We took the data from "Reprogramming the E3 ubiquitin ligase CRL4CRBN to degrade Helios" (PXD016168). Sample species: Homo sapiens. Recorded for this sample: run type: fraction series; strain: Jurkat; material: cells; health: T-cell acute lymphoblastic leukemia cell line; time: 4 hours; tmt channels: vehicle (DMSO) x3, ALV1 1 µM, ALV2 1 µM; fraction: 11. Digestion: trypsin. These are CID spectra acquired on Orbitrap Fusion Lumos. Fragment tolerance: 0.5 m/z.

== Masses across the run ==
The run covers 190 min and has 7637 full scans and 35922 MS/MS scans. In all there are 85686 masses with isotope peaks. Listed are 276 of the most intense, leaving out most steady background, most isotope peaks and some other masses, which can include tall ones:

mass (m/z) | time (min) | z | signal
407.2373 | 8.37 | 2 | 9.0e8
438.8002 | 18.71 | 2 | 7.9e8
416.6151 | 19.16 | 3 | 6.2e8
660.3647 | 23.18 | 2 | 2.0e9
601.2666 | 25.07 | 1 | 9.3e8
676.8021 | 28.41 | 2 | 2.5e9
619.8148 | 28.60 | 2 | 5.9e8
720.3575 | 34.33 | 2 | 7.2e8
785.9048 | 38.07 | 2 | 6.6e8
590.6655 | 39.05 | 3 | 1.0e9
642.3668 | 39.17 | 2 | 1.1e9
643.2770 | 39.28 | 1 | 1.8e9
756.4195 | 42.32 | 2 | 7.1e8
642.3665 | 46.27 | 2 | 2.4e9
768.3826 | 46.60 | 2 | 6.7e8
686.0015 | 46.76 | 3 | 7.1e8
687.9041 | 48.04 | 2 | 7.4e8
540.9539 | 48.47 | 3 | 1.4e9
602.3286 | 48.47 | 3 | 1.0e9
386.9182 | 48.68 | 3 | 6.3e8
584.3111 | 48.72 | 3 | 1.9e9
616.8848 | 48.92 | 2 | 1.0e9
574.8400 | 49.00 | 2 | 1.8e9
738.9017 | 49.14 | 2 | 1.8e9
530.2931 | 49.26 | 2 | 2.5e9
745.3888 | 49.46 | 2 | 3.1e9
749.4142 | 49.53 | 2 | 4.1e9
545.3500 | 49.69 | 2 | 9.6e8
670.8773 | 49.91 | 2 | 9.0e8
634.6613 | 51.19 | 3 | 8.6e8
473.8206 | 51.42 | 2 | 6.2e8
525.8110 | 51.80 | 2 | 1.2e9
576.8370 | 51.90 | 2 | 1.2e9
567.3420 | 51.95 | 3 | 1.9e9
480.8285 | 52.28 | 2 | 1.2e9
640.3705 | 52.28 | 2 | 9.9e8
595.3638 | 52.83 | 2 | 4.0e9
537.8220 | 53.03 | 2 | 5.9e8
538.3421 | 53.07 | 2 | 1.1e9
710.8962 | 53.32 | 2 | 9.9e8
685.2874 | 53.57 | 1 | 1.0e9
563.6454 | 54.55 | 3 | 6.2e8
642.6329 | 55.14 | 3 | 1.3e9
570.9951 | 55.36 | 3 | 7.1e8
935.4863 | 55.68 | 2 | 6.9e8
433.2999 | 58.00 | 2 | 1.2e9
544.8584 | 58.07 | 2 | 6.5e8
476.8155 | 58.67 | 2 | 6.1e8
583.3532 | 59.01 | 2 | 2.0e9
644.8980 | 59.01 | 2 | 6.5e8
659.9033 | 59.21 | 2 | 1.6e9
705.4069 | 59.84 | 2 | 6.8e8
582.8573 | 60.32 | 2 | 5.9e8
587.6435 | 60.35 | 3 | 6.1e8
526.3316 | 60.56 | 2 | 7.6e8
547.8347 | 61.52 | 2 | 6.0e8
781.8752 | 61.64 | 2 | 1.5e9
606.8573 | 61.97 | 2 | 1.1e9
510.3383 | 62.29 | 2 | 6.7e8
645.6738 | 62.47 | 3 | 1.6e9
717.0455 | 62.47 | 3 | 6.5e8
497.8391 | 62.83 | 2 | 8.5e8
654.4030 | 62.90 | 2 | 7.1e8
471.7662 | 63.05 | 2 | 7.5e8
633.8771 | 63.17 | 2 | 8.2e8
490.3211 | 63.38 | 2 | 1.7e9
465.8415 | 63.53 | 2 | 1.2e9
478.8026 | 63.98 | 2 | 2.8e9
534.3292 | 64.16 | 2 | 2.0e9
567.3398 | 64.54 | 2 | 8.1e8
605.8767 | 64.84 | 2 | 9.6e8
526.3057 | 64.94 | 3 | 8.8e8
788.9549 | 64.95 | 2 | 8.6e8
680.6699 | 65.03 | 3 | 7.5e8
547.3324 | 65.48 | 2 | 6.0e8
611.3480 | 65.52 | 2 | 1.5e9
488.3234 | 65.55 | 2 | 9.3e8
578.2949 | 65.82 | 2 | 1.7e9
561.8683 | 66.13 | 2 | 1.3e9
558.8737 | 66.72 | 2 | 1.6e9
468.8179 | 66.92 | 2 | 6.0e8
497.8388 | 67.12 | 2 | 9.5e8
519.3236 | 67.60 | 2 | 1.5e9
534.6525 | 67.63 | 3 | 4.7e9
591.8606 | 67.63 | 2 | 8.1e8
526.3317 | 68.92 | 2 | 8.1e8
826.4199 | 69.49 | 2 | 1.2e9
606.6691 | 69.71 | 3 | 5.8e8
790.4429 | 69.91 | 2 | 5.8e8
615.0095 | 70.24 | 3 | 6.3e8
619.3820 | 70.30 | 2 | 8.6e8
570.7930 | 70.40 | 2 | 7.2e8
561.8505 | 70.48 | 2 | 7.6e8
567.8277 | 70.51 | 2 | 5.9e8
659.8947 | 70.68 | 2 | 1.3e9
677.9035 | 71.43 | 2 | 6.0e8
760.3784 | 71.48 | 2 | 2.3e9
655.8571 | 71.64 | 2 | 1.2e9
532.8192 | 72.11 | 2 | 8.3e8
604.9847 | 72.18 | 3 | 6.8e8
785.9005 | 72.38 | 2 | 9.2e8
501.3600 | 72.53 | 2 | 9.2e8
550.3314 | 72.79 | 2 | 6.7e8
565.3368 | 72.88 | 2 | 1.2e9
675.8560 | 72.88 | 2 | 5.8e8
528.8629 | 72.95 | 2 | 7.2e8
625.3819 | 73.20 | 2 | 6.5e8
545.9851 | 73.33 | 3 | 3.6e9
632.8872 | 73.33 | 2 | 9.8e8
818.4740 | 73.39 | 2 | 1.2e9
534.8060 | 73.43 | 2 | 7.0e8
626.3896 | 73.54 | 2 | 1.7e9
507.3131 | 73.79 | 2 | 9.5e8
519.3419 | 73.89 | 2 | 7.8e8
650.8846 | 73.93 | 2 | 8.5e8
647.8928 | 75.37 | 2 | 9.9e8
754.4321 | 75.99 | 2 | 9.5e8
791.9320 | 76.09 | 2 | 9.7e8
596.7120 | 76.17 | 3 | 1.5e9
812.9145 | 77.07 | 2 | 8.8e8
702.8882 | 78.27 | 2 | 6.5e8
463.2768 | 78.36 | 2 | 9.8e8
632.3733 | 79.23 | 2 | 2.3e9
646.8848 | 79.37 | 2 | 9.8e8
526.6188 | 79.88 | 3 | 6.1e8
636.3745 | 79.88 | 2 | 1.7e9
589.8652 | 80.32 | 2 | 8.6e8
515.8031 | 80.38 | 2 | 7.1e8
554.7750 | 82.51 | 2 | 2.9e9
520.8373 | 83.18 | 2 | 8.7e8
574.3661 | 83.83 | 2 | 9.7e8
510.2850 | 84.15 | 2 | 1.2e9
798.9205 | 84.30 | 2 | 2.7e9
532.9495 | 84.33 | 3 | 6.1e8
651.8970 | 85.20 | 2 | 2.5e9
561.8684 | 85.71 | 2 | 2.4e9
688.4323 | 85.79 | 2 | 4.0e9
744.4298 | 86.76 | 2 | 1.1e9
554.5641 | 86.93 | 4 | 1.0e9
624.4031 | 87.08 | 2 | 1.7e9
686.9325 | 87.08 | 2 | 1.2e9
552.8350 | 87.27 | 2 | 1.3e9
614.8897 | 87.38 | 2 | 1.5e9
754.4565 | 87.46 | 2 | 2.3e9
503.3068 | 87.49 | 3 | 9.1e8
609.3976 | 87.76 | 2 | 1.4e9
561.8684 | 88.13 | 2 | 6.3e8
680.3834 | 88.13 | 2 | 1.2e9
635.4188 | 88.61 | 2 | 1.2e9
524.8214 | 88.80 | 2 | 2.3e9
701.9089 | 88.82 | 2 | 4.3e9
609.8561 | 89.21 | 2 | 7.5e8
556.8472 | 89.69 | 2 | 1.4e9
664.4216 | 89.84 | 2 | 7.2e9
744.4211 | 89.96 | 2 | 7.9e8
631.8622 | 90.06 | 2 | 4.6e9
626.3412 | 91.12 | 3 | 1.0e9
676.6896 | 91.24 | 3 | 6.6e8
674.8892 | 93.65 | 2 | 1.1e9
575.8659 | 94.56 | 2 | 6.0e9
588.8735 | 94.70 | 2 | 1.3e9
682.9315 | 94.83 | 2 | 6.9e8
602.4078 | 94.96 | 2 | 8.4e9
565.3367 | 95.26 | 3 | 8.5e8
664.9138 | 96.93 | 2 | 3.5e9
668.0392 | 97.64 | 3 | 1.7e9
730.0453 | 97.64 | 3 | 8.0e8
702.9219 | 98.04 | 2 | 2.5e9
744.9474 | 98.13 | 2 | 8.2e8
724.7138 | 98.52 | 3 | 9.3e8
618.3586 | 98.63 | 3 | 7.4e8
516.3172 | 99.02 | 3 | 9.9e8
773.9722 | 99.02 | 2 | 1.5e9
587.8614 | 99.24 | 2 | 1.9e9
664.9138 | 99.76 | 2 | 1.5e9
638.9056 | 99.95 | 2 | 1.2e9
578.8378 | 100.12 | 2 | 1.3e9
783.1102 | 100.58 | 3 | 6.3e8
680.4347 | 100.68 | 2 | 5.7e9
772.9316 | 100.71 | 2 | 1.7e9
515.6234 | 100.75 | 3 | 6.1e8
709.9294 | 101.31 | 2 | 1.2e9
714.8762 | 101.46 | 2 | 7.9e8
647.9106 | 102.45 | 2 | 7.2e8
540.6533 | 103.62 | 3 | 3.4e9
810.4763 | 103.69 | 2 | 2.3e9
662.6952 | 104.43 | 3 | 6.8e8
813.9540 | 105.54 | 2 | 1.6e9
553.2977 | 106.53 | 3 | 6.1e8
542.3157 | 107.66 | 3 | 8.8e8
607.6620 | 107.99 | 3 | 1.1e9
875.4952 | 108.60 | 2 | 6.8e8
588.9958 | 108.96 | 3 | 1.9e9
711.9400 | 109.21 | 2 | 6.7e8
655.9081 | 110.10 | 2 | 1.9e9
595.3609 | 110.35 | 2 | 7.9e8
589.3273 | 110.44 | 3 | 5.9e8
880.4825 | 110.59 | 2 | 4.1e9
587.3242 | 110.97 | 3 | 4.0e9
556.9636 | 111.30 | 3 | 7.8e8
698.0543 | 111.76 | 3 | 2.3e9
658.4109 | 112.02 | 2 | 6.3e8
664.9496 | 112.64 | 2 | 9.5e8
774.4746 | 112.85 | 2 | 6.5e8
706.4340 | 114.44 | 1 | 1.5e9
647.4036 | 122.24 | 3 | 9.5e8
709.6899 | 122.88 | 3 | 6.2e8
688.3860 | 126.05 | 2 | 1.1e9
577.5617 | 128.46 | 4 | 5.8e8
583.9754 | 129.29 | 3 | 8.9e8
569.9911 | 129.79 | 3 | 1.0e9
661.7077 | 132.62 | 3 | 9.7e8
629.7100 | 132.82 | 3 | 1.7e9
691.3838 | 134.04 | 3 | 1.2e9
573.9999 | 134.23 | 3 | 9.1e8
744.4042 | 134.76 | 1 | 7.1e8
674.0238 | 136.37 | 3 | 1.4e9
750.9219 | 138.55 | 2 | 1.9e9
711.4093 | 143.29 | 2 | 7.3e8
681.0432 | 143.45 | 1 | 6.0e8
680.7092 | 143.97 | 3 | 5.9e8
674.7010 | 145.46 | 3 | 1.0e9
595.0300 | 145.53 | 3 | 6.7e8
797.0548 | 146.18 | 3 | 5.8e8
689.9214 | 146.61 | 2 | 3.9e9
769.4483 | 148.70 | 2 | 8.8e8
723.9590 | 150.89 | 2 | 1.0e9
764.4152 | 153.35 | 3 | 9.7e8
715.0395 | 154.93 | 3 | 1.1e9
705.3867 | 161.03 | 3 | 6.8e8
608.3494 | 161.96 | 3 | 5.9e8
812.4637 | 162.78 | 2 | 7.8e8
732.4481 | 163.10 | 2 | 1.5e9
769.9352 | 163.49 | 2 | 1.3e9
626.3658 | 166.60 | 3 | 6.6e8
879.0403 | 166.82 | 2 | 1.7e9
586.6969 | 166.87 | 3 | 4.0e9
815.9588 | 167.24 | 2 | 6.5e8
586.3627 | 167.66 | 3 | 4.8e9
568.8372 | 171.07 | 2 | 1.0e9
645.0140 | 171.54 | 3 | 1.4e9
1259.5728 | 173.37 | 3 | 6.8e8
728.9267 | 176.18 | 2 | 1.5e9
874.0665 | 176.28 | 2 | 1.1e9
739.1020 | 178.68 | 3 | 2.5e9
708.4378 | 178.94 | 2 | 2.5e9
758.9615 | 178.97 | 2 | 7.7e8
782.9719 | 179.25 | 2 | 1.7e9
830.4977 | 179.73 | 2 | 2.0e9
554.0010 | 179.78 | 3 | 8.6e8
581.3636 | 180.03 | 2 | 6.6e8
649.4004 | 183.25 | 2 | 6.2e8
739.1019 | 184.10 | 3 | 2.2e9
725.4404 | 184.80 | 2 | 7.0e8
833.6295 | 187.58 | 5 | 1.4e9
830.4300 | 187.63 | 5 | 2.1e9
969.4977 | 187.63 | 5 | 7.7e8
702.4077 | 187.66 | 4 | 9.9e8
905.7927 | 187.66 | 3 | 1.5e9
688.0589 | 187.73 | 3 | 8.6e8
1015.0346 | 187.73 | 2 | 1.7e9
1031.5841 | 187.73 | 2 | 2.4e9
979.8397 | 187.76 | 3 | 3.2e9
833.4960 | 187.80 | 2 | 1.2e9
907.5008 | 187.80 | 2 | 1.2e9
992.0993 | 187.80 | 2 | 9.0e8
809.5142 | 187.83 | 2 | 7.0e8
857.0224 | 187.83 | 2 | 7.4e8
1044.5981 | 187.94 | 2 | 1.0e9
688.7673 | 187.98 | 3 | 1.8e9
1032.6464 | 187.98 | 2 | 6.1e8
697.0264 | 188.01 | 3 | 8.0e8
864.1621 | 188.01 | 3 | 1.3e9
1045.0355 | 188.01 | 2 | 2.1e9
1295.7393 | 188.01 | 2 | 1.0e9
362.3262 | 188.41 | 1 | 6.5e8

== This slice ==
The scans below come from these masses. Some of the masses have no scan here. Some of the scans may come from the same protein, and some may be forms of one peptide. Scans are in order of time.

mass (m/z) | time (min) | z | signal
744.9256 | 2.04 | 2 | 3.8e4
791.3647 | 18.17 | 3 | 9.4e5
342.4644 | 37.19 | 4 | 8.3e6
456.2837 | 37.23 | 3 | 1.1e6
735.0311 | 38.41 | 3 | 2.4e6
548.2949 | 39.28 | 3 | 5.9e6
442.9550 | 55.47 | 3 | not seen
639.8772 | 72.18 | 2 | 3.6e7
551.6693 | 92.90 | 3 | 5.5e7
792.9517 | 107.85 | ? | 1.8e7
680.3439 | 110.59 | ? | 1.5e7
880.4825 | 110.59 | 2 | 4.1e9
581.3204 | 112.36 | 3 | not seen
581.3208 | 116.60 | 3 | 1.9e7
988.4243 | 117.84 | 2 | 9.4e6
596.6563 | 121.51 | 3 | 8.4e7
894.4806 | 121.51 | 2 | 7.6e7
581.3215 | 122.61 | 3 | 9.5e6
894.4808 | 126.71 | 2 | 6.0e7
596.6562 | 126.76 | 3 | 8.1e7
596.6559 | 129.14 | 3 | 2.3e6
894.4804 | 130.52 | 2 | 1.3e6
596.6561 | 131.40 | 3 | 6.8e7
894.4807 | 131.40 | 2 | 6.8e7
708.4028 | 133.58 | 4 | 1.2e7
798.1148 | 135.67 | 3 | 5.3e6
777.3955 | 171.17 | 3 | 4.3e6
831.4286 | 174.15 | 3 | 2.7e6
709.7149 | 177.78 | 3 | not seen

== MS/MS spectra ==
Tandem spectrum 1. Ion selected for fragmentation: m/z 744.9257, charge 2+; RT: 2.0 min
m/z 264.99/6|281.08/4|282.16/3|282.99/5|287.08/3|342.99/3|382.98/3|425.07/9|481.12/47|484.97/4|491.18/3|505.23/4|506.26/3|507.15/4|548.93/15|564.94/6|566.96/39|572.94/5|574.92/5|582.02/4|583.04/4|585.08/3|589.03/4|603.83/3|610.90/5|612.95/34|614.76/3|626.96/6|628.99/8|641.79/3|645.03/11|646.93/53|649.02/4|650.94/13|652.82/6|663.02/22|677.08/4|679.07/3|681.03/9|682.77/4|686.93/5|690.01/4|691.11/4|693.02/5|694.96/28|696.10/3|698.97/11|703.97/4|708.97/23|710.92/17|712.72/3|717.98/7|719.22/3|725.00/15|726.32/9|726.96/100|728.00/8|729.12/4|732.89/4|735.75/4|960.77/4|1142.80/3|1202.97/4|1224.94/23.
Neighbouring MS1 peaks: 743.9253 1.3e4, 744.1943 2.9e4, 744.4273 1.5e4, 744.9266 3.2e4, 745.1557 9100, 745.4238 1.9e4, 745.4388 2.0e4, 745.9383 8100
Labelled peaks: nothing assigned
ID: none found

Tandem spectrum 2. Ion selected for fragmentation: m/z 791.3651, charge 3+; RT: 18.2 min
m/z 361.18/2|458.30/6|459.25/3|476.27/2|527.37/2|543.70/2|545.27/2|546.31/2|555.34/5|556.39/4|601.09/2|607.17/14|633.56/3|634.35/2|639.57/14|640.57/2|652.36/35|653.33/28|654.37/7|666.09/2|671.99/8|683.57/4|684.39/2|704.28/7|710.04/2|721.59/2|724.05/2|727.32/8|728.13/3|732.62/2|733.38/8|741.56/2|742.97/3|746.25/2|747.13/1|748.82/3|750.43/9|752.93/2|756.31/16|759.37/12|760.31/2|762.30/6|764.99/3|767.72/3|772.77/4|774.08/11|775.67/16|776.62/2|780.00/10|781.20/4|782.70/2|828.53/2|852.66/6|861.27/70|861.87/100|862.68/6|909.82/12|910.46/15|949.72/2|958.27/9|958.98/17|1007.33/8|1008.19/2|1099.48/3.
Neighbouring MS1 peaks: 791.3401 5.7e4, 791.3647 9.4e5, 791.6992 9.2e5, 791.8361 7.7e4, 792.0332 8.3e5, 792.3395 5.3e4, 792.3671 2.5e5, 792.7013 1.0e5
Labelled peaks: 861.27 is b14++ | 652.36 is y7+ | 910.46 is y9+ | 909.82 is b15++ | 958.27 is b16++ | 727.32 is b4+ | 458.30 is y5+ | 555.34 is y6+ | 683.57 is b11++ | 728.13 is b4+ 13C
ID: (+229.16)-DHMNASAQGHSPEEPPPPSSA
Probability correct: 90%
Next best: nothing close
Protein: BLOC-1-related complex subunit 8 (BORCS8, Q96FH0)

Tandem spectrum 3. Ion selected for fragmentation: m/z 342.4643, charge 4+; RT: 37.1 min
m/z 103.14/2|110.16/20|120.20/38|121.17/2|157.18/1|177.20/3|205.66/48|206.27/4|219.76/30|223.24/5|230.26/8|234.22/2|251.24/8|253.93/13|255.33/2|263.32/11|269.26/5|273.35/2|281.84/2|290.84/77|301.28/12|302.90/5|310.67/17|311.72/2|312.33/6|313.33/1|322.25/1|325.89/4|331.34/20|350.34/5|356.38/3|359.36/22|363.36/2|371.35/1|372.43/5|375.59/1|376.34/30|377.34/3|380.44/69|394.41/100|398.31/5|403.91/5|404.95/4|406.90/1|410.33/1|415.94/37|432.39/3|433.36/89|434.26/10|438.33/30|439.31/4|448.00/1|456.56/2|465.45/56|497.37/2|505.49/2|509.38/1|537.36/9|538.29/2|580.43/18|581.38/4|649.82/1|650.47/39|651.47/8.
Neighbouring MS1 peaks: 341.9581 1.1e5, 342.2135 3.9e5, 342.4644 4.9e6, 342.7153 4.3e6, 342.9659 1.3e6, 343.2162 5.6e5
Labelled peaks: 394.41 is b5++ | 433.36 is y2+ | 290.84 is y3++ | 465.45 is y6++ | 650.47 is b4+ | 120.20 is immonium F | 415.94 is y5++ | 376.34 is y1+ | 438.33 is b2+ | 219.76 is b2++ | 359.36 is y4++ | 110.16 is immonium H | 331.34 is b7+++ | 580.43 is y3+ | 310.67 is y6+++ | 301.28 is b1+ | 263.32 is b5+++ | 434.26 is y2+ 13C | 537.36 is b3+ | 651.47 is b4+ 13C | 269.26 is b3++ | 439.31 is b2+ 13C | 325.89 is b4++ | 581.38 is y3+ 13C | 377.34 is y1+ 13C | 273.35 is a1+ | 538.29 is b3+ 13C
ID: (+229.16)-AHVLHFGK(+229.16)
Probability correct: 99%
Next best: nothing close
Protein: Mini-chromosome maintenance complex-binding protein (MCMBP, Q9BTE3)

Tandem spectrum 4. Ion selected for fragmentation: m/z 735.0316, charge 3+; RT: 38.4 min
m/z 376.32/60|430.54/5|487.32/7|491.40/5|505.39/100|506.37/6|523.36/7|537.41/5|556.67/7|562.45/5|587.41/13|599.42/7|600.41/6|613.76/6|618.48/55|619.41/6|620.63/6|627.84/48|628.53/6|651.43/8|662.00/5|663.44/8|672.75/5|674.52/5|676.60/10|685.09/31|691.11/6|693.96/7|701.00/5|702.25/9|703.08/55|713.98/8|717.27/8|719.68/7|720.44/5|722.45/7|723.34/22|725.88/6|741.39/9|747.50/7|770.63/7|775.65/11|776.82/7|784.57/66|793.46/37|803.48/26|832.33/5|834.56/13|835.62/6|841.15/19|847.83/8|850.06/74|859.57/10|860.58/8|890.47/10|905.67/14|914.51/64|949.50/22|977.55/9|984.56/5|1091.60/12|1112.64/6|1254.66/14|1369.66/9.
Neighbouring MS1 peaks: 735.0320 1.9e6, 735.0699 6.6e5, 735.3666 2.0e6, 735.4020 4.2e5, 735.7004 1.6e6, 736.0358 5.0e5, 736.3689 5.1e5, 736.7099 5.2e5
Labelled peaks: 505.39 is y2+ | 850.06 is b13++ | 784.57 is b12-H2O++ | 914.51 is b14++ | 376.32 is y1+ | 618.48 is y3+ | 627.84 is b9++ | 793.46 is b12++ | 685.09 is b10++ | 803.48 is b5+ | 949.50 is y6+ | 841.15 is b13-H2O++ | 905.67 is b14-H2O++ | 1254.66 is b9+ | 834.56 is y5+ | 587.41 is b3+ | 1091.60 is b8+ | 676.60 is b10-H2O++ | 890.47 is b6+ | 977.55 is b7+ | 1369.66 is b10+ | 747.50 is y4+ | 487.32 is y2-H2O+ | 1112.64 is y7+ | 835.62 is y5+ 13C | 506.37 is y2+ 13C | 619.41 is y3+ 13C | 674.52 is b4+ | 537.41 is b8-H2O++ | 701.00 is y10++
ID: (+229.16)-QTQSESSNYDSELEK(+229.16)
Probability correct: 99%
Next best: nothing close
Protein: Transcriptional regulator ATRX (ATRX, P46100)

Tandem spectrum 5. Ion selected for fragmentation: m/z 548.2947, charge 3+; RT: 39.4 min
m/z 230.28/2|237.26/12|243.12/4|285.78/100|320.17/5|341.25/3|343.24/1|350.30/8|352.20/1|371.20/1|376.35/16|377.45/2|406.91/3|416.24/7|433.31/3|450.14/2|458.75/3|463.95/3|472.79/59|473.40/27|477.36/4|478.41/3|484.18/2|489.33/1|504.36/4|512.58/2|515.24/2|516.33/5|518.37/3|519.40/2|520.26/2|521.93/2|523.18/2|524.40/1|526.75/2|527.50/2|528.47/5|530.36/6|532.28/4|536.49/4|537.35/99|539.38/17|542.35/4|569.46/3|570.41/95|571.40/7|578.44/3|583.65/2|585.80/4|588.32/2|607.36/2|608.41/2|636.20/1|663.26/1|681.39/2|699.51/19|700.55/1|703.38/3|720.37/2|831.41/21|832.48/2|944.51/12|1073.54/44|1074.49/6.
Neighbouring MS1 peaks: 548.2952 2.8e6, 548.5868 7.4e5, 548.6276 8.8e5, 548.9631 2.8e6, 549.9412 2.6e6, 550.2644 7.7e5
Labelled peaks: 285.78 is y3++ | 537.35 is b8++ | 570.41 is y3+ | 472.79 is b7++ | 1073.54 is b8+ | 473.40 is y2+ | 831.41 is b6+ | 699.51 is y4+ | 376.35 is y1+ | 237.26 is y2++ | 944.51 is b7+ | 350.30 is y4++ | 571.40 is y3+ 13C | 416.24 is b6++ | 1074.49 is b8+ 13C | 585.80 is b9++ | 463.95 is b7-H2O++ | 406.91 is y5++ | 703.38 is b5+ | 377.45 is y1+ 13C | 588.32 is b4+ | 832.48 is b6+ 13C | 700.55 is y4+ 13C
ID: (+229.16)-GDDADQIEPPK(+229.16)
Probability correct: 99%
Next best: nothing close
Protein: Protein-associating with the carboxyl-terminal domain of ezrin (SCYL3, Q8IZE3)

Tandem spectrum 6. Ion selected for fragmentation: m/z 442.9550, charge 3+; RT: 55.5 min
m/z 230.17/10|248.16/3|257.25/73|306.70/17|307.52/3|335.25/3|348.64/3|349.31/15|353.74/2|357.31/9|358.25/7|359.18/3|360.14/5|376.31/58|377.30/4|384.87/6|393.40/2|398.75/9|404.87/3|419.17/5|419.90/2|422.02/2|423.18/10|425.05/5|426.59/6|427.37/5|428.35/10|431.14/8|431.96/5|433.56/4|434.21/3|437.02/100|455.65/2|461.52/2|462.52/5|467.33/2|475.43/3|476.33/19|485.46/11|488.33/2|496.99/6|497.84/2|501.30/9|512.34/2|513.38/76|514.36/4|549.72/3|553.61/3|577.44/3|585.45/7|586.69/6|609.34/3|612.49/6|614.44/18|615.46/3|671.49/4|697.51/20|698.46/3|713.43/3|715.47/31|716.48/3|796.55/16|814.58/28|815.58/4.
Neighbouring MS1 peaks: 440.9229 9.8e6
Labelled peaks: 437.02 is parent-H2O+++ | 513.38 is y2+ | 257.25 is y2++ | 376.31 is y1+ | 715.47 is b5+ | 814.58 is b6+ | 697.51 is b5-H2O+ | 476.33 is b7++ | 614.44 is b4+ | 306.70 is y3++ | 796.55 is b6-H2O+ | 349.31 is b5-H2O++ | 398.75 is b6-H2O++ | 357.31 is y4++ | 501.30 is b3+ | 612.49 is y3+ | 514.36 is y2+ 13C | 377.30 is y1+ 13C | 815.58 is b6+ 13C | 713.43 is y4+ | 716.48 is b5+ 13C | 615.46 is b4+ 13C | 698.46 is b5-H2O+ 13C
ID: (+229.16)-ASLLTVHK(+229.16)
Probability correct: 98%
Next best: nothing close
Protein: Zinc finger protein 616 (ZNF616, Q08AN1)

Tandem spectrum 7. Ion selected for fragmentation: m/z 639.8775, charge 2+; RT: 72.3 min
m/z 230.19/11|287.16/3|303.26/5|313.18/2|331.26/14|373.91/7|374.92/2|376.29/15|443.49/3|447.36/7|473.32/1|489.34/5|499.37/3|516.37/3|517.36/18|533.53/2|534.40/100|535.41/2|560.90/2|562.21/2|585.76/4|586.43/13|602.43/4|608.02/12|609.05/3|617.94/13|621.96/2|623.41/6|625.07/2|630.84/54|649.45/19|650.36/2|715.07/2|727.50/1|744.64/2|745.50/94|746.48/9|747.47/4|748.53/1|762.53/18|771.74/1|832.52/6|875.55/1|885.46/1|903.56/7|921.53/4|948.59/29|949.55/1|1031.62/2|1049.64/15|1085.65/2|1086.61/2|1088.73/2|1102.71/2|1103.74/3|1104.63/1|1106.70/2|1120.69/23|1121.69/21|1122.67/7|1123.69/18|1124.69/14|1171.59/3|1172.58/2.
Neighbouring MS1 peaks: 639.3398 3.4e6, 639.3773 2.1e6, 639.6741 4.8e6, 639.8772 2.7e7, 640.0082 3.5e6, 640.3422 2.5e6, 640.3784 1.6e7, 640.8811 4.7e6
Labelled peaks: 534.40 is y3+ | 745.50 is b4+ | 630.84 is parent-H2O++ | 948.59 is y6+ | 649.45 is y4+ | 762.53 is y5+ | 517.36 is b2+ | 376.29 is y1+ | 331.26 is b1+ | 746.48 is b4+ 13C | 903.56 is b6+ | 447.36 is y2+ | 832.52 is b5+ | 303.26 is a1+ | 489.34 is a2+ | 602.43 is a3+ | 516.37 is y3-H2O+ | 499.37 is b2-H2O+ | 535.41 is y3+ 13C | 650.36 is y4+ 13C | 727.50 is b4-H2O+ | 949.55 is y6+ 13C
ID: (+229.16)-TWLDSAK(+229.16)
Probability correct: 99%
Next best: nothing close
Protein: Protein 4.1 (EPB41, P11171)

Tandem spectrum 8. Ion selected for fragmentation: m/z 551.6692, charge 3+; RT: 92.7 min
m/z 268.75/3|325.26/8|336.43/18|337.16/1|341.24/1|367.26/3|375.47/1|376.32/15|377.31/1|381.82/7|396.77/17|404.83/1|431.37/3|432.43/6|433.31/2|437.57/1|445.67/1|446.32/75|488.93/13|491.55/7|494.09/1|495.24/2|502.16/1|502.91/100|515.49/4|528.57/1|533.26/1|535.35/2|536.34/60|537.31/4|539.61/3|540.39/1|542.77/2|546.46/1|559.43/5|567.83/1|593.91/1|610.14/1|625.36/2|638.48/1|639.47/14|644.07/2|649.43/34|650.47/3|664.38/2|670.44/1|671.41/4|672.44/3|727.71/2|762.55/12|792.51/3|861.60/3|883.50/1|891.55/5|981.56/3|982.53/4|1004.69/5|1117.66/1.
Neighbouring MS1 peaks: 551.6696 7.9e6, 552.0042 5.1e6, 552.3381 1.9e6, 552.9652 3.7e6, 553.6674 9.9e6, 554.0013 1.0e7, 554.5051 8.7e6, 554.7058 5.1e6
Labelled peaks: 502.91 is b7++ | 446.32 is b6++ or b2-H2O+ | 536.34 is y2+ | 649.43 is y3+ | 396.77 is b5++ | 376.32 is y1+ | 639.47 is b9++ | 762.55 is y4+ | 325.26 is y3++ | 381.82 is y4++ | 891.55 is b6+ | 1004.69 is b7+ | 559.43 is b8++ | 537.31 is y2+ 13C | 650.47 is y3+ 13C | 792.51 is b5+ | 367.26 is b1+ | 268.75 is y2++ | 431.37 is y5++ | 861.60 is y5+ | 644.07 is y9++ | 377.31 is y1+ 13C
ID: (+229.16)-HPSLQVLIC(+57.02)K(+229.16)
Probability correct: 99%
Next best: nothing close
Protein: Transcriptional regulator ATRX (ATRX, P46100)

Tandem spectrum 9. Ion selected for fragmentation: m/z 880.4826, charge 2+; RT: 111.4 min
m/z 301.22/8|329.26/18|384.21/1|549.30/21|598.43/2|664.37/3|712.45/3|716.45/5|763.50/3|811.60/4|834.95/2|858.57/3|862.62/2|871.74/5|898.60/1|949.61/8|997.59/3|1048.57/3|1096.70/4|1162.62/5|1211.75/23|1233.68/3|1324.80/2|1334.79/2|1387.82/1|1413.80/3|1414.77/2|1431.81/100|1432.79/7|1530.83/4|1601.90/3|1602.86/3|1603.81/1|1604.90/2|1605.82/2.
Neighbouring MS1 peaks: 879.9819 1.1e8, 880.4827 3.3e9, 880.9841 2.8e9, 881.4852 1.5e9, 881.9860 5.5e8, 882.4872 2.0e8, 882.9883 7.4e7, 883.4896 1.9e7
Labelled peaks: 1431.81 is y13+ | 1211.75 is b10+ | 549.30 is y4+ | 329.26 is b1+ | 949.61 is y8+ | 301.22 is a1+ | 1432.79 is y13+ 13C | 1162.62 is y10+ | 716.45 is y13++ | 871.74 is parent-H2O++ | 1096.70 is b9+ | 811.60 is b6+ | 1048.57 is y9+ | 664.37 is y5+ | 1233.68 is y11+ | 763.50 is y6+ | 1413.80 is y13-H2O+ | 712.45 is b5+ | 997.59 is b8+ | 1334.79 is y12+ | 1324.80 is b11+ | 598.43 is b4+ | 898.60 is b7+
ID: (+229.16)-VPTANVSVVDLTC(+57.02)R
Probability correct: 99%
Next best: nothing close
Protein: Glyceraldehyde-3-phosphate dehydrogenase (GAPDH, P04406)

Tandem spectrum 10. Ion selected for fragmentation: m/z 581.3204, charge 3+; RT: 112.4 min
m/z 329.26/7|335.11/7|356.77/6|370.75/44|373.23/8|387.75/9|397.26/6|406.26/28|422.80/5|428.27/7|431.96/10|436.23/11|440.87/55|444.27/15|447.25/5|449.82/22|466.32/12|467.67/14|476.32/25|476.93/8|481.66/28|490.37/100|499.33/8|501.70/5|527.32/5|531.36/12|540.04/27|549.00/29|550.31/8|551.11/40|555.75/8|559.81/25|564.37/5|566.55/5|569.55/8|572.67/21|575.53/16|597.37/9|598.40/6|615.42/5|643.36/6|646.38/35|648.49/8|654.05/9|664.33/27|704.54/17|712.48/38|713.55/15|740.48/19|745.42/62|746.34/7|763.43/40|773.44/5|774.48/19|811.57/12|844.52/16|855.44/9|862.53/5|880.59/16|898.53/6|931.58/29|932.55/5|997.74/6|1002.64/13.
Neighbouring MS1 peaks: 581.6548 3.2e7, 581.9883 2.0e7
Labelled peaks: 490.37 is b8++ | 745.42 is y6-H2O+ | 440.87 is b7++ | 763.43 is y6+ | 712.48 is b5+ | 646.38 is y5-H2O+ | 931.58 is y8+ | 540.04 is b9++ | 664.33 is y5+ | 704.54 is b12++ | 575.53 is parent-H2O+++ | 880.59 is b7+ | 844.52 is y7-H2O+ | 713.55 is b5+ 13C | 466.32 is y8++ | 811.57 is b6+ | 436.23 is y3+ | 431.96 is y7++ or b7-H2O++ | 654.05 is b11++ | 597.37 is b10++ | 499.33 is a3+ | 329.26 is b1+ | 335.11 is y2+ | 746.34 is y6-H2O+ 13C | 527.32 is b3+ | 932.55 is y8+ 13C | 422.80 is y7-H2O++
ID: (+229.16)-VPTANVS(-18.01)VVDLTC(+57.02)R
Probability correct: 45%
Next best: (+229.16)-VPTANVSVVD(-18.01)LTC(+57.02)R (confidence 35%); none of these (confidence 20%)
Positional isomers that this scan does not fully resolve.
Protein: Glyceraldehyde-3-phosphate dehydrogenase (GAPDH, P04406), if the peptide is right

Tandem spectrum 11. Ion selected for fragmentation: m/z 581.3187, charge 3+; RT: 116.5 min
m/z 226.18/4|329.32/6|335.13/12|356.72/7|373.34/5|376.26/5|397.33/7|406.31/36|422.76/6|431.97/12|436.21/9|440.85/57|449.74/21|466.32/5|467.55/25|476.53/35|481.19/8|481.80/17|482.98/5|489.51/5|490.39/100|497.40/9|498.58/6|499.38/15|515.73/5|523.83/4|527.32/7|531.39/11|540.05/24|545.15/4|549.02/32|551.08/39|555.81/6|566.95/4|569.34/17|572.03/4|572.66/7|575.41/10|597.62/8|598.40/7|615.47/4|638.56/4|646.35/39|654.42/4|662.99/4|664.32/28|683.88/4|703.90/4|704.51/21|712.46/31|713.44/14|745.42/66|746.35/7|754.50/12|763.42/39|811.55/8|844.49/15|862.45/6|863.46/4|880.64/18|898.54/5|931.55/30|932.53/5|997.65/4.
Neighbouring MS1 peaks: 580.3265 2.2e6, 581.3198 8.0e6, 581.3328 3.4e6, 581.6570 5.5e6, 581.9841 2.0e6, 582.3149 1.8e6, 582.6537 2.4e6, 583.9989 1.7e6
Labelled peaks: nothing assigned
ID: unknown

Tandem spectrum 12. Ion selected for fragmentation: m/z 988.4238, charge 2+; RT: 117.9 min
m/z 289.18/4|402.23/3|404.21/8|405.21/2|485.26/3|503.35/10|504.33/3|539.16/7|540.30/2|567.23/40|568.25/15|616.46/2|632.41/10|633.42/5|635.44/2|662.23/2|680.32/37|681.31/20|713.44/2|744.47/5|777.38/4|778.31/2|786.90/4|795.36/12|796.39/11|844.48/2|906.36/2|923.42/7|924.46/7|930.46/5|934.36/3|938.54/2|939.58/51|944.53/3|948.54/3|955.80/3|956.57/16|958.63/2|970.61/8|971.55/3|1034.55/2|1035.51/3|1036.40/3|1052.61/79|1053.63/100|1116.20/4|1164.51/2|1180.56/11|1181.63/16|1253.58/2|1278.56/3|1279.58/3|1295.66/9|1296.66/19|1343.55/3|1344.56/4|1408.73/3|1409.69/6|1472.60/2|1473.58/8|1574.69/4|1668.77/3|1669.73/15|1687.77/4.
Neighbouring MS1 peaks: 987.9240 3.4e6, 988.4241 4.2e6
Labelled peaks: nothing assigned
ID: none found

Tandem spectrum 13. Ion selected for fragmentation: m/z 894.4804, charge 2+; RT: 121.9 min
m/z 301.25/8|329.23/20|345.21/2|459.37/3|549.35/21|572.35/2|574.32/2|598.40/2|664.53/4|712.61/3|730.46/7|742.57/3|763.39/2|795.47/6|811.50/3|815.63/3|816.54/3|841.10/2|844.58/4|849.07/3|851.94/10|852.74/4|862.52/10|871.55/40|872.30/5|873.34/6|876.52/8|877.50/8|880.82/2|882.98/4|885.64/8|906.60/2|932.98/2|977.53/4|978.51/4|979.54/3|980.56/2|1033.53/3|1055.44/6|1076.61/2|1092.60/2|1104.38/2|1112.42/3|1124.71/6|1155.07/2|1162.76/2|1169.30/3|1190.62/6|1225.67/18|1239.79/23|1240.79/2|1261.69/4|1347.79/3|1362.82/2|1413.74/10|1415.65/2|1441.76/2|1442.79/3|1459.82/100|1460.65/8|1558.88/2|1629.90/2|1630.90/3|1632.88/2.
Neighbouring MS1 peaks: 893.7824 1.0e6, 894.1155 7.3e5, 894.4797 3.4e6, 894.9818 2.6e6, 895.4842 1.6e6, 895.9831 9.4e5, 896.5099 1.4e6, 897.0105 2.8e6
Against scan 9, this peptide measures about 28.00 Da heavier. Shared peaks include that scan's b1+, b4+, b5+, b6+, y4+ and y6+. Shifted by that mass: scan 9's b9+ to 1124.71, b10+ to 1239.79, y8+ to 977.53, y9+ to 1076.61, y10+ to 1190.62.
Labelled peaks: 1459.82 is y13+ | 1239.79 is b10+ | 549.35 is y4+ | 329.23 is b1+ | 862.52 is y7+ | 301.25 is a1+ | 885.64 is parent-H2O++ | 1460.65 is y13+ 13C | 730.46 is y13++ | 1190.62 is y10+ | 1124.71 is b9+ | 977.53 is y8+ | 844.58 is y7-H2O+ | 1261.69 is y11+ | 811.50 is b6+ | 712.61 is b5+ | 1442.79 is y13-NH3+ | 1076.61 is y9+ | 1240.79 is b10+ 13C | 598.40 is b4+ | 763.39 is y6+ | 1441.76 is y13-H2O+ | 1362.82 is y12+
ID: (+229.16)-VPTANVS(+27.99)VVDLTC(+57.02)R
Probability correct: 85%
Next best: none of these (confidence 15%)
Protein: Glyceraldehyde-3-phosphate dehydrogenase (GAPDH, P04406)

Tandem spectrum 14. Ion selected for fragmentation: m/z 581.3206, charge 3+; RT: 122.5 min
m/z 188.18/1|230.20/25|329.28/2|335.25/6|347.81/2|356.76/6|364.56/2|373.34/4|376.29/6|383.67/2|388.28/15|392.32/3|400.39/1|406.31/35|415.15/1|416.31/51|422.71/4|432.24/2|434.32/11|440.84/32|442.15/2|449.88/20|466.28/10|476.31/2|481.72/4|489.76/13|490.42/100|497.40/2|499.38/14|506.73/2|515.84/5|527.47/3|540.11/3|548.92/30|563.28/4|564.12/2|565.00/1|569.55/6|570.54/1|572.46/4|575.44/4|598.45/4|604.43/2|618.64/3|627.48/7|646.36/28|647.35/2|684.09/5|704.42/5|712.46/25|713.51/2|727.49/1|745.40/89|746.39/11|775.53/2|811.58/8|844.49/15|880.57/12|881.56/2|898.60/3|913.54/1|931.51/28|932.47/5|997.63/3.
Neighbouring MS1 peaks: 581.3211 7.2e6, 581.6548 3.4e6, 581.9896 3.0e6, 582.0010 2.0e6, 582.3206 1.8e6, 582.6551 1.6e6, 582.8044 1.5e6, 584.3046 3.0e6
Labelled peaks: 490.42 is b8-H2O++ | 745.40 is y6+ | 406.31 is b6++ | 440.84 is b7-H2O++ | 548.92 is b9++ | 646.36 is y5+ | 931.51 is y8+ | 712.46 is b5+ | 449.88 is b7++ | 844.49 is y7+ | 499.38 is a3+ or b8++ | 880.57 is b7-H2O+ | 746.39 is y6+ 13C | 466.28 is y8++ | 811.58 is b6+ | 335.25 is y2+ | 704.42 is b12++ | 515.84 is y9++ | 932.47 is y8+ 13C | 598.45 is b4+ | 422.71 is y7++ | 373.34 is y6++ | 997.63 is b8+ | 527.47 is b3+ | 898.60 is b7+ | 713.51 is b5+ 13C | 647.35 is y5+ 13C | 775.53 is b13-H2O++ | 329.28 is b1+
ID: (+229.16)-VPTANVSVVDLT(-18.01)C(+57.02)R
Probability correct: 45%
Next best: (+229.16)-VPTANVSVVD(-18.01)LTC(+57.02)R (confidence 40%)
Positional isomers that this scan does not fully resolve.
Protein: Glyceraldehyde-3-phosphate dehydrogenase (GAPDH, P04406)

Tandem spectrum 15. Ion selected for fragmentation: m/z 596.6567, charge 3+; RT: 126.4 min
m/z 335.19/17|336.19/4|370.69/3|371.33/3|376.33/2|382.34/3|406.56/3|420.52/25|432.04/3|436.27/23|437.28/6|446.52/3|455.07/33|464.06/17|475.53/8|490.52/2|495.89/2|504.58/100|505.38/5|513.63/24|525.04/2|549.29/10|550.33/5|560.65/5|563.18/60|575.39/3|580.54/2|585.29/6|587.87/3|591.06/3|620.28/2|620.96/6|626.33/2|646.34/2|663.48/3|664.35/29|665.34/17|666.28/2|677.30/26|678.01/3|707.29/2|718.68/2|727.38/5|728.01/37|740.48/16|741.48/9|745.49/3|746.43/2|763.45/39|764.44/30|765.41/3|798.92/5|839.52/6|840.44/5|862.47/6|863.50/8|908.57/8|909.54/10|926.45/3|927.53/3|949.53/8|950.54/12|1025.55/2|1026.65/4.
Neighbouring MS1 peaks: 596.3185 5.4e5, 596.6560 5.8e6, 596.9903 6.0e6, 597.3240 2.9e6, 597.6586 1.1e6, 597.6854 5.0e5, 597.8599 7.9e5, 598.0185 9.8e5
The same neutral mass as scan 13, in a different charge state, but 5 min later. A modification may sit on another residue here, which would move the fragments between the two sites. Recurring here: scan 13's y4+, y6+ and y7+.
Labelled peaks: 504.58 is b8-H2O++ | 563.18 is b9++ | 763.45 is y6+ | 455.07 is b7-H2O++ | 664.35 is y5+ | 677.30 is b11++ | 420.52 is b6++ | 513.63 is b8++ | 436.27 is y3+ | 464.06 is b7++ | 335.19 is y2+ | 740.48 is b5+ | 909.54 is b7-NH3+ | 549.29 is y4+ | 741.48 is b5+ 13C | 949.53 is y8+ | 475.53 is y8++ | 908.57 is b7-H2O+ | 862.47 is y7+ | 437.28 is y3+ 13C | 839.52 is b6+ | 1025.55 is b8+ | 646.34 is y5-H2O+ | 626.33 is b4+
ID: (+229.16)-VPT(+27.99)ANVSVVDLTC(+57.02)R
Probability correct: 85%
Next best: none of these (confidence 15%)
Protein: Glyceraldehyde-3-phosphate dehydrogenase (GAPDH, P04406)

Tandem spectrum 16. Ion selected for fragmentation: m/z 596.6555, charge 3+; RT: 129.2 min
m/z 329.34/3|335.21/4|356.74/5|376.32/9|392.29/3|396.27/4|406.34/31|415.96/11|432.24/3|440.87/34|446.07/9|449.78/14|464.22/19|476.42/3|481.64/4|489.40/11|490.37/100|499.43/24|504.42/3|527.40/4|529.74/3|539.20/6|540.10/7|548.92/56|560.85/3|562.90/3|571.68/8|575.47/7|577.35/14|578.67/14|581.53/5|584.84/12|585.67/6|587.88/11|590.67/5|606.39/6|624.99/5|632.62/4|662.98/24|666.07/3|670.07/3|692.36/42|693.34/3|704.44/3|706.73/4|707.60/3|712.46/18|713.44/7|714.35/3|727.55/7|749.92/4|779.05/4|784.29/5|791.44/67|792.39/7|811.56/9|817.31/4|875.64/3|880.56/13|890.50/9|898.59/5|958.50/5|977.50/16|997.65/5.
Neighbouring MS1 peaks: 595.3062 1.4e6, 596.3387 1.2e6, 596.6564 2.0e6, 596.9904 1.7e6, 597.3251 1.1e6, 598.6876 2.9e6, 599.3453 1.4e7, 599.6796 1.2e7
Same neutral mass as scan 13, in a different charge state, but 7 min later. A modification may sit on another residue here, which would move the fragments between the two sites. Shared peaks include that scan's b1+, b5+, b6+ and y8+.
Labelled peaks: 490.37 is b8-H2O++ | 791.44 is y6+ | 548.92 is b9++ | 692.36 is y5+ | 440.87 is b7-H2O++ | 406.34 is b6++ | 499.43 is a3+ or b8++ | 662.98 is b11++ | 464.22 is y3+ | 712.46 is b5+ | 977.50 is y8+ | 449.78 is b7++ | 577.35 is y4+ | 880.56 is b7-H2O+ | 489.40 is y8++ | 446.07 is y7++ | 811.56 is b6+ | 890.50 is y7+ | 713.44 is b5+ 13C | 792.39 is y6+ 13C | 606.39 is b10++ | 997.65 is b8+ | 898.59 is b7+ | 335.21 is y2+ | 527.40 is b3+ | 693.34 is y5+ 13C | 329.34 is b1+
ID: (+229.16)-VPTANVSVVDLT(+27.99)C(+57.02)R
Probability correct: 90%
Next best: nothing close
Protein: Glyceraldehyde-3-phosphate dehydrogenase (GAPDH, P04406)

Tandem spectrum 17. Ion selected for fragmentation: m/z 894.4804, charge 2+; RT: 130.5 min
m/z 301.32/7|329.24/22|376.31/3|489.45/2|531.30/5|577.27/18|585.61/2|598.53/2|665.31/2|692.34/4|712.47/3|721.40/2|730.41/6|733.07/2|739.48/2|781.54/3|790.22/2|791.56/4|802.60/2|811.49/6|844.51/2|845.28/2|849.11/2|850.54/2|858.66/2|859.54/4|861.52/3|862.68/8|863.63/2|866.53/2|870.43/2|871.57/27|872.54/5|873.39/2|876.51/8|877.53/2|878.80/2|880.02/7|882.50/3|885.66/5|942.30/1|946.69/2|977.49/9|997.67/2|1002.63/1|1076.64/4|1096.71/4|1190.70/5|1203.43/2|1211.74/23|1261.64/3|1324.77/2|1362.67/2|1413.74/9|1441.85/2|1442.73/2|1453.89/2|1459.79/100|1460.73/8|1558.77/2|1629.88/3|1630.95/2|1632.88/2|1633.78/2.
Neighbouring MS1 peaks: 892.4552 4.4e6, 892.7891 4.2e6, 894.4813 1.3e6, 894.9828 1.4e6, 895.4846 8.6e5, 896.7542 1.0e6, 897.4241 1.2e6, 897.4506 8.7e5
The same precursor as scan 13, but 9 min later. A modification may sit on another residue here, which would move the fragments between the two sites. Shared peaks include scan 13's b6+, y8+, y9+, y10+, y11+, y12+, y13+ and y13++.
Labelled peaks: 1459.79 is y13+ | 1211.74 is b10+ | 329.24 is b1+ | 577.27 is y4+ | 977.49 is y8+ | 1460.73 is y13+ 13C | 301.32 is a1+ | 811.49 is b6+ | 730.41 is y13++ | 1190.70 is y10+ | 885.66 is parent-H2O++ | 791.56 is y6+ | 692.34 is y5+ | 1076.64 is y9+ | 1096.71 is b9+ | 712.47 is b5+ | 1261.64 is y11+ | 997.67 is b8+ | 1362.67 is y12+ | 1442.73 is y13-NH3+ | 1324.77 is b11+ | 1453.89 is b12+
ID: (+229.16)-VPTANVSVVDLT(+27.99)C(+57.02)R
Probability correct: 90%
Next best: nothing close
Protein: Glyceraldehyde-3-phosphate dehydrogenase (GAPDH, P04406)

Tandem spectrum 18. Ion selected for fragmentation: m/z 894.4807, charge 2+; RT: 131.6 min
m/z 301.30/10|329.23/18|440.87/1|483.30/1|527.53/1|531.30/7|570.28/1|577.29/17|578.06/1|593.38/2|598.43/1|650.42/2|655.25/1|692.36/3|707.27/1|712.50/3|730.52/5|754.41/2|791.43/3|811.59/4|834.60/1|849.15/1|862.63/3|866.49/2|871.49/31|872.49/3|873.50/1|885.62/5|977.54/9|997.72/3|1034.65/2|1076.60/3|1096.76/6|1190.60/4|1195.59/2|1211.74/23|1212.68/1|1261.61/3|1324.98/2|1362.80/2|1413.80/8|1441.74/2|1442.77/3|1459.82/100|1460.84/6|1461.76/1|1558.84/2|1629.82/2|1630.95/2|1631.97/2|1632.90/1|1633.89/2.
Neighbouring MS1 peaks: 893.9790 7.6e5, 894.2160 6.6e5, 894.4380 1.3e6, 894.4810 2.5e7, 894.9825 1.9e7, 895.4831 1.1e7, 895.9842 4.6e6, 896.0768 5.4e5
Same precursor as scan 13, but 10 min later. A modification may sit on another residue here, which would move the fragments between the two sites. The peaks in common include scan 13's b6+, y8+, y9+, y10+, y11+, y12+, y13+ and y13++.
Labelled peaks: 1459.82 is y13+ | 1211.74 is b10+ | 329.23 is b1+ | 577.29 is y4+ | 301.30 is a1+ | 977.54 is y8+ | 1460.84 is y13+ 13C | 1096.76 is b9+ | 730.52 is y13++ | 885.62 is parent-H2O++ | 811.59 is b6+ | 1190.60 is y10+ | 1076.60 is y9+ | 791.43 is y6+ | 1261.61 is y11+ | 692.36 is y5+ | 712.50 is b5+ | 997.72 is b8+ | 1442.77 is y13-NH3+ | 1362.80 is y12+ | 1441.74 is y13-H2O+ | 598.43 is b4+ | 1212.68 is b10+ 13C
ID: (+229.16)-VPTANVSVVDLT(+27.99)C(+57.02)R
Probability correct: 85%
Next best: none of these (confidence 15%)
Protein: Glyceraldehyde-3-phosphate dehydrogenase (GAPDH, P04406)

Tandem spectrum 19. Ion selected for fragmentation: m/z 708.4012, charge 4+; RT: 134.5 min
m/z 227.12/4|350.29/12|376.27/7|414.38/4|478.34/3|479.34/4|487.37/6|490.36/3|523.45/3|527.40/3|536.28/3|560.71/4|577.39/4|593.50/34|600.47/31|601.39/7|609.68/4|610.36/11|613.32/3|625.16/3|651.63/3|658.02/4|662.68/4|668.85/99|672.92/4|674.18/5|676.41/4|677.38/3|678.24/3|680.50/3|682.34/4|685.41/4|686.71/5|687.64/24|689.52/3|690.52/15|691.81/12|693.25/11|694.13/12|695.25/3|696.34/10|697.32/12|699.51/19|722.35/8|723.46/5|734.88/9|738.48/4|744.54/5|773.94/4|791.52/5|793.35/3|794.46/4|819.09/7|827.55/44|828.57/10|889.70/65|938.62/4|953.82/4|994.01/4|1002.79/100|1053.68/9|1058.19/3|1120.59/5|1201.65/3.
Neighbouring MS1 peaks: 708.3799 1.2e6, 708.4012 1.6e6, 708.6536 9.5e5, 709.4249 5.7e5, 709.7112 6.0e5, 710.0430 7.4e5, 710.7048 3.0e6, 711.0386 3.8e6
Labelled peaks: 1002.79 is y13++ | 668.85 is y13+++ | 889.70 is y11++ | 827.55 is b6+ | 593.50 is y11+++ | 600.47 is b4+ | 699.51 is b5+ | 350.29 is b5++ | 828.57 is b6+ 13C | 1053.68 is b8+ | 734.88 is y8++ | 376.27 is y1+ | 601.39 is b4+ 13C | 487.37 is b3+ | 791.52 is y9++ | 794.46 is b13-H2O++ | 672.92 is b11-H2O++ | 523.45 is y2+
ID: (+229.16)-GTVIVQPEPVLNEDK(+229.16)DDFK(+229.16)
Probability correct: 99%
Next best: nothing close
Protein: Transcriptional regulator ATRX (ATRX, P46100)

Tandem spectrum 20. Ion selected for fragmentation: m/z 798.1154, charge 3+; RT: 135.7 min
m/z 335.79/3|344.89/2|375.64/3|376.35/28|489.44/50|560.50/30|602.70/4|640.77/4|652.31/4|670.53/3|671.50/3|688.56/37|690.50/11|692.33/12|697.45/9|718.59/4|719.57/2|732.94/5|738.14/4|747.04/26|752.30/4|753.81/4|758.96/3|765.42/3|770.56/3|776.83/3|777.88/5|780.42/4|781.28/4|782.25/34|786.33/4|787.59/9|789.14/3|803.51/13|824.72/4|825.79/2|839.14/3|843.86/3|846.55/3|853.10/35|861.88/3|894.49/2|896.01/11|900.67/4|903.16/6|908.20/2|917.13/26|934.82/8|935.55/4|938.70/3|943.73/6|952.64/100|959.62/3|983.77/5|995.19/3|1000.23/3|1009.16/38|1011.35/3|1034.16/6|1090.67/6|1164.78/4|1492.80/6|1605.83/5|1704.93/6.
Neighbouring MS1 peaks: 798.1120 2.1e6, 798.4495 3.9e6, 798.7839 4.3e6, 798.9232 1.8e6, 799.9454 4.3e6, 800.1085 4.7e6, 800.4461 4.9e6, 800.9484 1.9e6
Labelled peaks: 952.64 is b18++ | 489.44 is y2+ | 1009.16 is b19++ | 688.56 is y4+ | 853.10 is b16++ | 560.50 is y3+ | 376.35 is y1+ | 917.13 is b17++ | 747.04 is b14++ | 803.51 is b15++ | 690.50 is y10++ | 697.45 is b13++ | 787.59 is y5+ | 1492.80 is b14+ | 1090.67 is y18++ | 1704.93 is b16+ | 1034.16 is y17++ | 1605.83 is b15+ | 983.77 is y16++ | 900.67 is y6+ | 671.50 is y4-NH3+ | 1000.23 is b19-H2O++ | 770.56 is y5-NH3+ | 344.89 is y4++
ID: IVITGDADIDHDQVLVQAIK(+229.16)
Probability correct: 99%
Next best: nothing close
Protein: Protein 4.1 (EPB41, P11171)

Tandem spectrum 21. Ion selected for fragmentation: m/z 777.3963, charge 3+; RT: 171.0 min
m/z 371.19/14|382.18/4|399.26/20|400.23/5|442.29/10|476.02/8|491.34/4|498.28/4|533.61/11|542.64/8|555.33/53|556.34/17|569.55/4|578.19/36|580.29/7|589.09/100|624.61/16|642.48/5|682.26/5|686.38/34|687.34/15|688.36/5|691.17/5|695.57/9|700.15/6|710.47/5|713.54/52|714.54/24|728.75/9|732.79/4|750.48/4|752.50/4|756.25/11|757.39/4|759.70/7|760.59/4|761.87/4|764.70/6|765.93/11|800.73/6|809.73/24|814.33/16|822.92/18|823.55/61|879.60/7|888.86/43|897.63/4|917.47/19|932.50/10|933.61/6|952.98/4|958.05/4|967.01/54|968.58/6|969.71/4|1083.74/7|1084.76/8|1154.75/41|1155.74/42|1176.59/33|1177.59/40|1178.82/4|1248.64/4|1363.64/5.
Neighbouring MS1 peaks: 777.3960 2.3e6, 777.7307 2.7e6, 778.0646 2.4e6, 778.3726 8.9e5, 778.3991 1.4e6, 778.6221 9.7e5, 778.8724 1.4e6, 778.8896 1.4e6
Labelled peaks: 589.09 is y10++ | 967.01 is b17++ | 555.33 is y5+ | 713.54 is b5+ | 888.86 is b15++ or y17++ | 1154.75 is b10+ | 578.19 is b10++ | 686.38 is y6+ | 1176.59 is y10+ | 714.54 is b5+ 13C | 809.73 is y15++ | 399.26 is y3+ | 917.47 is b16++ | 822.92 is b14++ | 556.34 is y5+ 13C | 624.61 is y11++ | 687.34 is y6+ 13C | 442.29 is b2+ | 932.50 is y8+ | 695.57 is b5-H2O+ | 542.64 is b9++ | 1083.74 is b9+ | 968.58 is b8+ | 700.15 is b12++ | 933.61 is y8+ 13C | 642.48 is b4+ | 400.23 is y3+ 13C | 498.28 is y4+ | 969.71 is b8+ 13C | 897.63 is b7+ | 382.18 is y3-NH3+
ID: (+229.16)-VIISAPSADAPM(+15.99)FVMGVNHE
Probability correct: 99%
Next best: nothing close
Protein: Glyceraldehyde-3-phosphate dehydrogenase (GAPDH, P04406)

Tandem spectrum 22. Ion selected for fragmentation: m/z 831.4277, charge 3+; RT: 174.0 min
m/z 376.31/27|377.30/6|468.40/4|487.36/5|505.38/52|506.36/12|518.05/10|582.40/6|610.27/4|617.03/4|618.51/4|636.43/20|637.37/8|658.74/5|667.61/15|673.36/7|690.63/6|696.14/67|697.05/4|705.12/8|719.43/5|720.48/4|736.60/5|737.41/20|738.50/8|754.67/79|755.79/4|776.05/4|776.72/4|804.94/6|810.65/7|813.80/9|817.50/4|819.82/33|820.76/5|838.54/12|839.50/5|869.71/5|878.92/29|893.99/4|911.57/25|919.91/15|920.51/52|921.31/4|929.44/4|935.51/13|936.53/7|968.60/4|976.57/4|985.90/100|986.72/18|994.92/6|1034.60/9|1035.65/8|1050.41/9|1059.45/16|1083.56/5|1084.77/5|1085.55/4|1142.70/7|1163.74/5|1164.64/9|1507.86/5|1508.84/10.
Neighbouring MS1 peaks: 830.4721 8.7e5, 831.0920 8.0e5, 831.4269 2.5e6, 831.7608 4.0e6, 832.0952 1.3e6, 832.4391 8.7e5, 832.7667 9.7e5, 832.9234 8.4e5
Labelled peaks: 985.90 is b17-H2O++ | 754.67 is b13++ | 696.14 is b12-H2O++ | 505.38 is y2+ | 878.92 is b15++ | 376.31 is y1+ | 737.41 is y4+ | 636.43 is y3+ | 1059.45 is b18++ | 919.91 is b16-H2O++ | 667.61 is b11-H2O++ | 935.51 is b7+ | 506.36 is y2+ 13C | 838.54 is y5+ | 518.05 is b8++ | 1034.60 is b8+ | 738.50 is y4+ 13C | 637.37 is y3+ 13C | 705.12 is b12++ | 936.53 is b7+ 13C | 673.36 is b5+ | 582.40 is b9++ | 377.30 is y1+ 13C | 719.43 is y4-H2O+ | 1507.86 is b13+ | 839.50 is y5+ 13C | 1163.74 is b9+ | 487.36 is y2-H2O+ | 617.03 is b10-H2O++ | 968.60 is y6-NH3+
ID: (+229.16)-DAGAEYVVESTGVFTTMEK(+229.16)
Probability correct: 99%
Next best: nothing close
Protein: Glyceraldehyde-3-phosphate dehydrogenase (GAPDH, P04406)

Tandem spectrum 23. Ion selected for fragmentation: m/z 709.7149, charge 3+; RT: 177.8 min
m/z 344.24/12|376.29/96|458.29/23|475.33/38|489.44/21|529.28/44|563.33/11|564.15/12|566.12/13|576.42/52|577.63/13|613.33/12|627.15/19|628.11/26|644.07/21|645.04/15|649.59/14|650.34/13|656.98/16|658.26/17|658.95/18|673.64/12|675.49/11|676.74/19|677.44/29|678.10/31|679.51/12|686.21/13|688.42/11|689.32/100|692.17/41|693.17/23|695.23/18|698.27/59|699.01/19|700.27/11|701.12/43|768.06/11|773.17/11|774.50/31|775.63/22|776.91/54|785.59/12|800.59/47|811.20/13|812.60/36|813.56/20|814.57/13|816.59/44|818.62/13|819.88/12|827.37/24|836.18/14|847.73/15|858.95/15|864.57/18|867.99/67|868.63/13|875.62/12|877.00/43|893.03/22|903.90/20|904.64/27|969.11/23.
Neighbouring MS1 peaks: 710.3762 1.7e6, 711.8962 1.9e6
Labelled peaks: nothing assigned
ID: none found

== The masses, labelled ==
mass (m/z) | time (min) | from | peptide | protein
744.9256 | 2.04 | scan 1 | no label | -
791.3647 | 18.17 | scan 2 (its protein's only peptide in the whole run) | (+229.16)-DHMNASAQGHSPEEPPPPSSA | BORCS8 (rests on one peptide)
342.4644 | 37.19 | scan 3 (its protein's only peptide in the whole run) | (+229.16)-AHVLHFGK(+229.16) | MCMBP (rests on one peptide)
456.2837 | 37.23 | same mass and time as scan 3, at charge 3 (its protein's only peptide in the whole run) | (+229.16)-AHVLHFGK(+229.16) | MCMBP (rests on one peptide)
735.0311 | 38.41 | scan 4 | (+229.16)-QTQSESSNYDSELEK(+229.16) | ATRX
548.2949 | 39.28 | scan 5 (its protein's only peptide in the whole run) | (+229.16)-GDDADQIEPPK(+229.16) | SCYL3 (rests on one peptide)
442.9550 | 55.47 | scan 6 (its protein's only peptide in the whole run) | (+229.16)-ASLLTVHK(+229.16) | ZNF616 (rests on one peptide)
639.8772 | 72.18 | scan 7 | (+229.16)-TWLDSAK(+229.16) | EPB41
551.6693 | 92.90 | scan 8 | (+229.16)-HPSLQVLIC(+57.02)K(+229.16) | ATRX
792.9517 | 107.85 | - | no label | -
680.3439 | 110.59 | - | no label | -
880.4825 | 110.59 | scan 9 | (+229.16)-VPTANVSVVDLTC(+57.02)R | GAPDH
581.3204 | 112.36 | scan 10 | (+229.16)-VPTANVS(-18.01)VVDLTC(+57.02)R (only a guess) | GAPDH, if the peptide is right
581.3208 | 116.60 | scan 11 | no label | -
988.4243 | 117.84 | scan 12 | no label | -
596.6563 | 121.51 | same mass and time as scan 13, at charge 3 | (+229.16)-VPTANVS(+27.99)VVDLTC(+57.02)R | GAPDH
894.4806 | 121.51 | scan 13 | (+229.16)-VPTANVS(+27.99)VVDLTC(+57.02)R | GAPDH
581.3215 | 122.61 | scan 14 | (+229.16)-VPTANVSVVDLT(-18.01)C(+57.02)R (site uncertain) | GAPDH
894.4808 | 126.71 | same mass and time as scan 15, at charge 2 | (+229.16)-VPT(+27.99)ANVSVVDLTC(+57.02)R | GAPDH
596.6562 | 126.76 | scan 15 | (+229.16)-VPT(+27.99)ANVSVVDLTC(+57.02)R | GAPDH
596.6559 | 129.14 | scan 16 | (+229.16)-VPTANVSVVDLT(+27.99)C(+57.02)R | GAPDH
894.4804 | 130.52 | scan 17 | (+229.16)-VPTANVSVVDLT(+27.99)C(+57.02)R | GAPDH
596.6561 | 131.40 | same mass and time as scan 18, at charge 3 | (+229.16)-VPTANVSVVDLT(+27.99)C(+57.02)R | GAPDH
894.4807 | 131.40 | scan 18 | (+229.16)-VPTANVSVVDLT(+27.99)C(+57.02)R | GAPDH
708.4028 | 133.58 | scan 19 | (+229.16)-GTVIVQPEPVLNEDK(+229.16)DDFK(+229.16) | ATRX
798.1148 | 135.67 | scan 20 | IVITGDADIDHDQVLVQAIK(+229.16) | EPB41
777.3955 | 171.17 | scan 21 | (+229.16)-VIISAPSADAPM(+15.99)FVMGVNHE | GAPDH
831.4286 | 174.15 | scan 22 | (+229.16)-DAGAEYVVESTGVFTTMEK(+229.16) | GAPDH
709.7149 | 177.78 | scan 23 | no label | -

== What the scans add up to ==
- Scans 4, 8 and 19: 3 peptides of Transcriptional regulator ATRX (ATRX, P46100). These scans cover residues 124-142, 189-198 and 809-823 of its 2492 residues.
- Scans 7 and 20: 2 peptides of Protein 4.1 (EPB41, P11171). These scans cover residues 263-269 and 820-839 of its 864 residues.
- Scans 9, 13, 14, 15, 16, 17, 18, 21 and 22: 3 peptides of Glyceraldehyde-3-phosphate dehydrogenase (GAPDH, P04406). These scans cover residues 89-107, 119-138 and 235-248 of its 335 residues. Scan 10 may belong here too.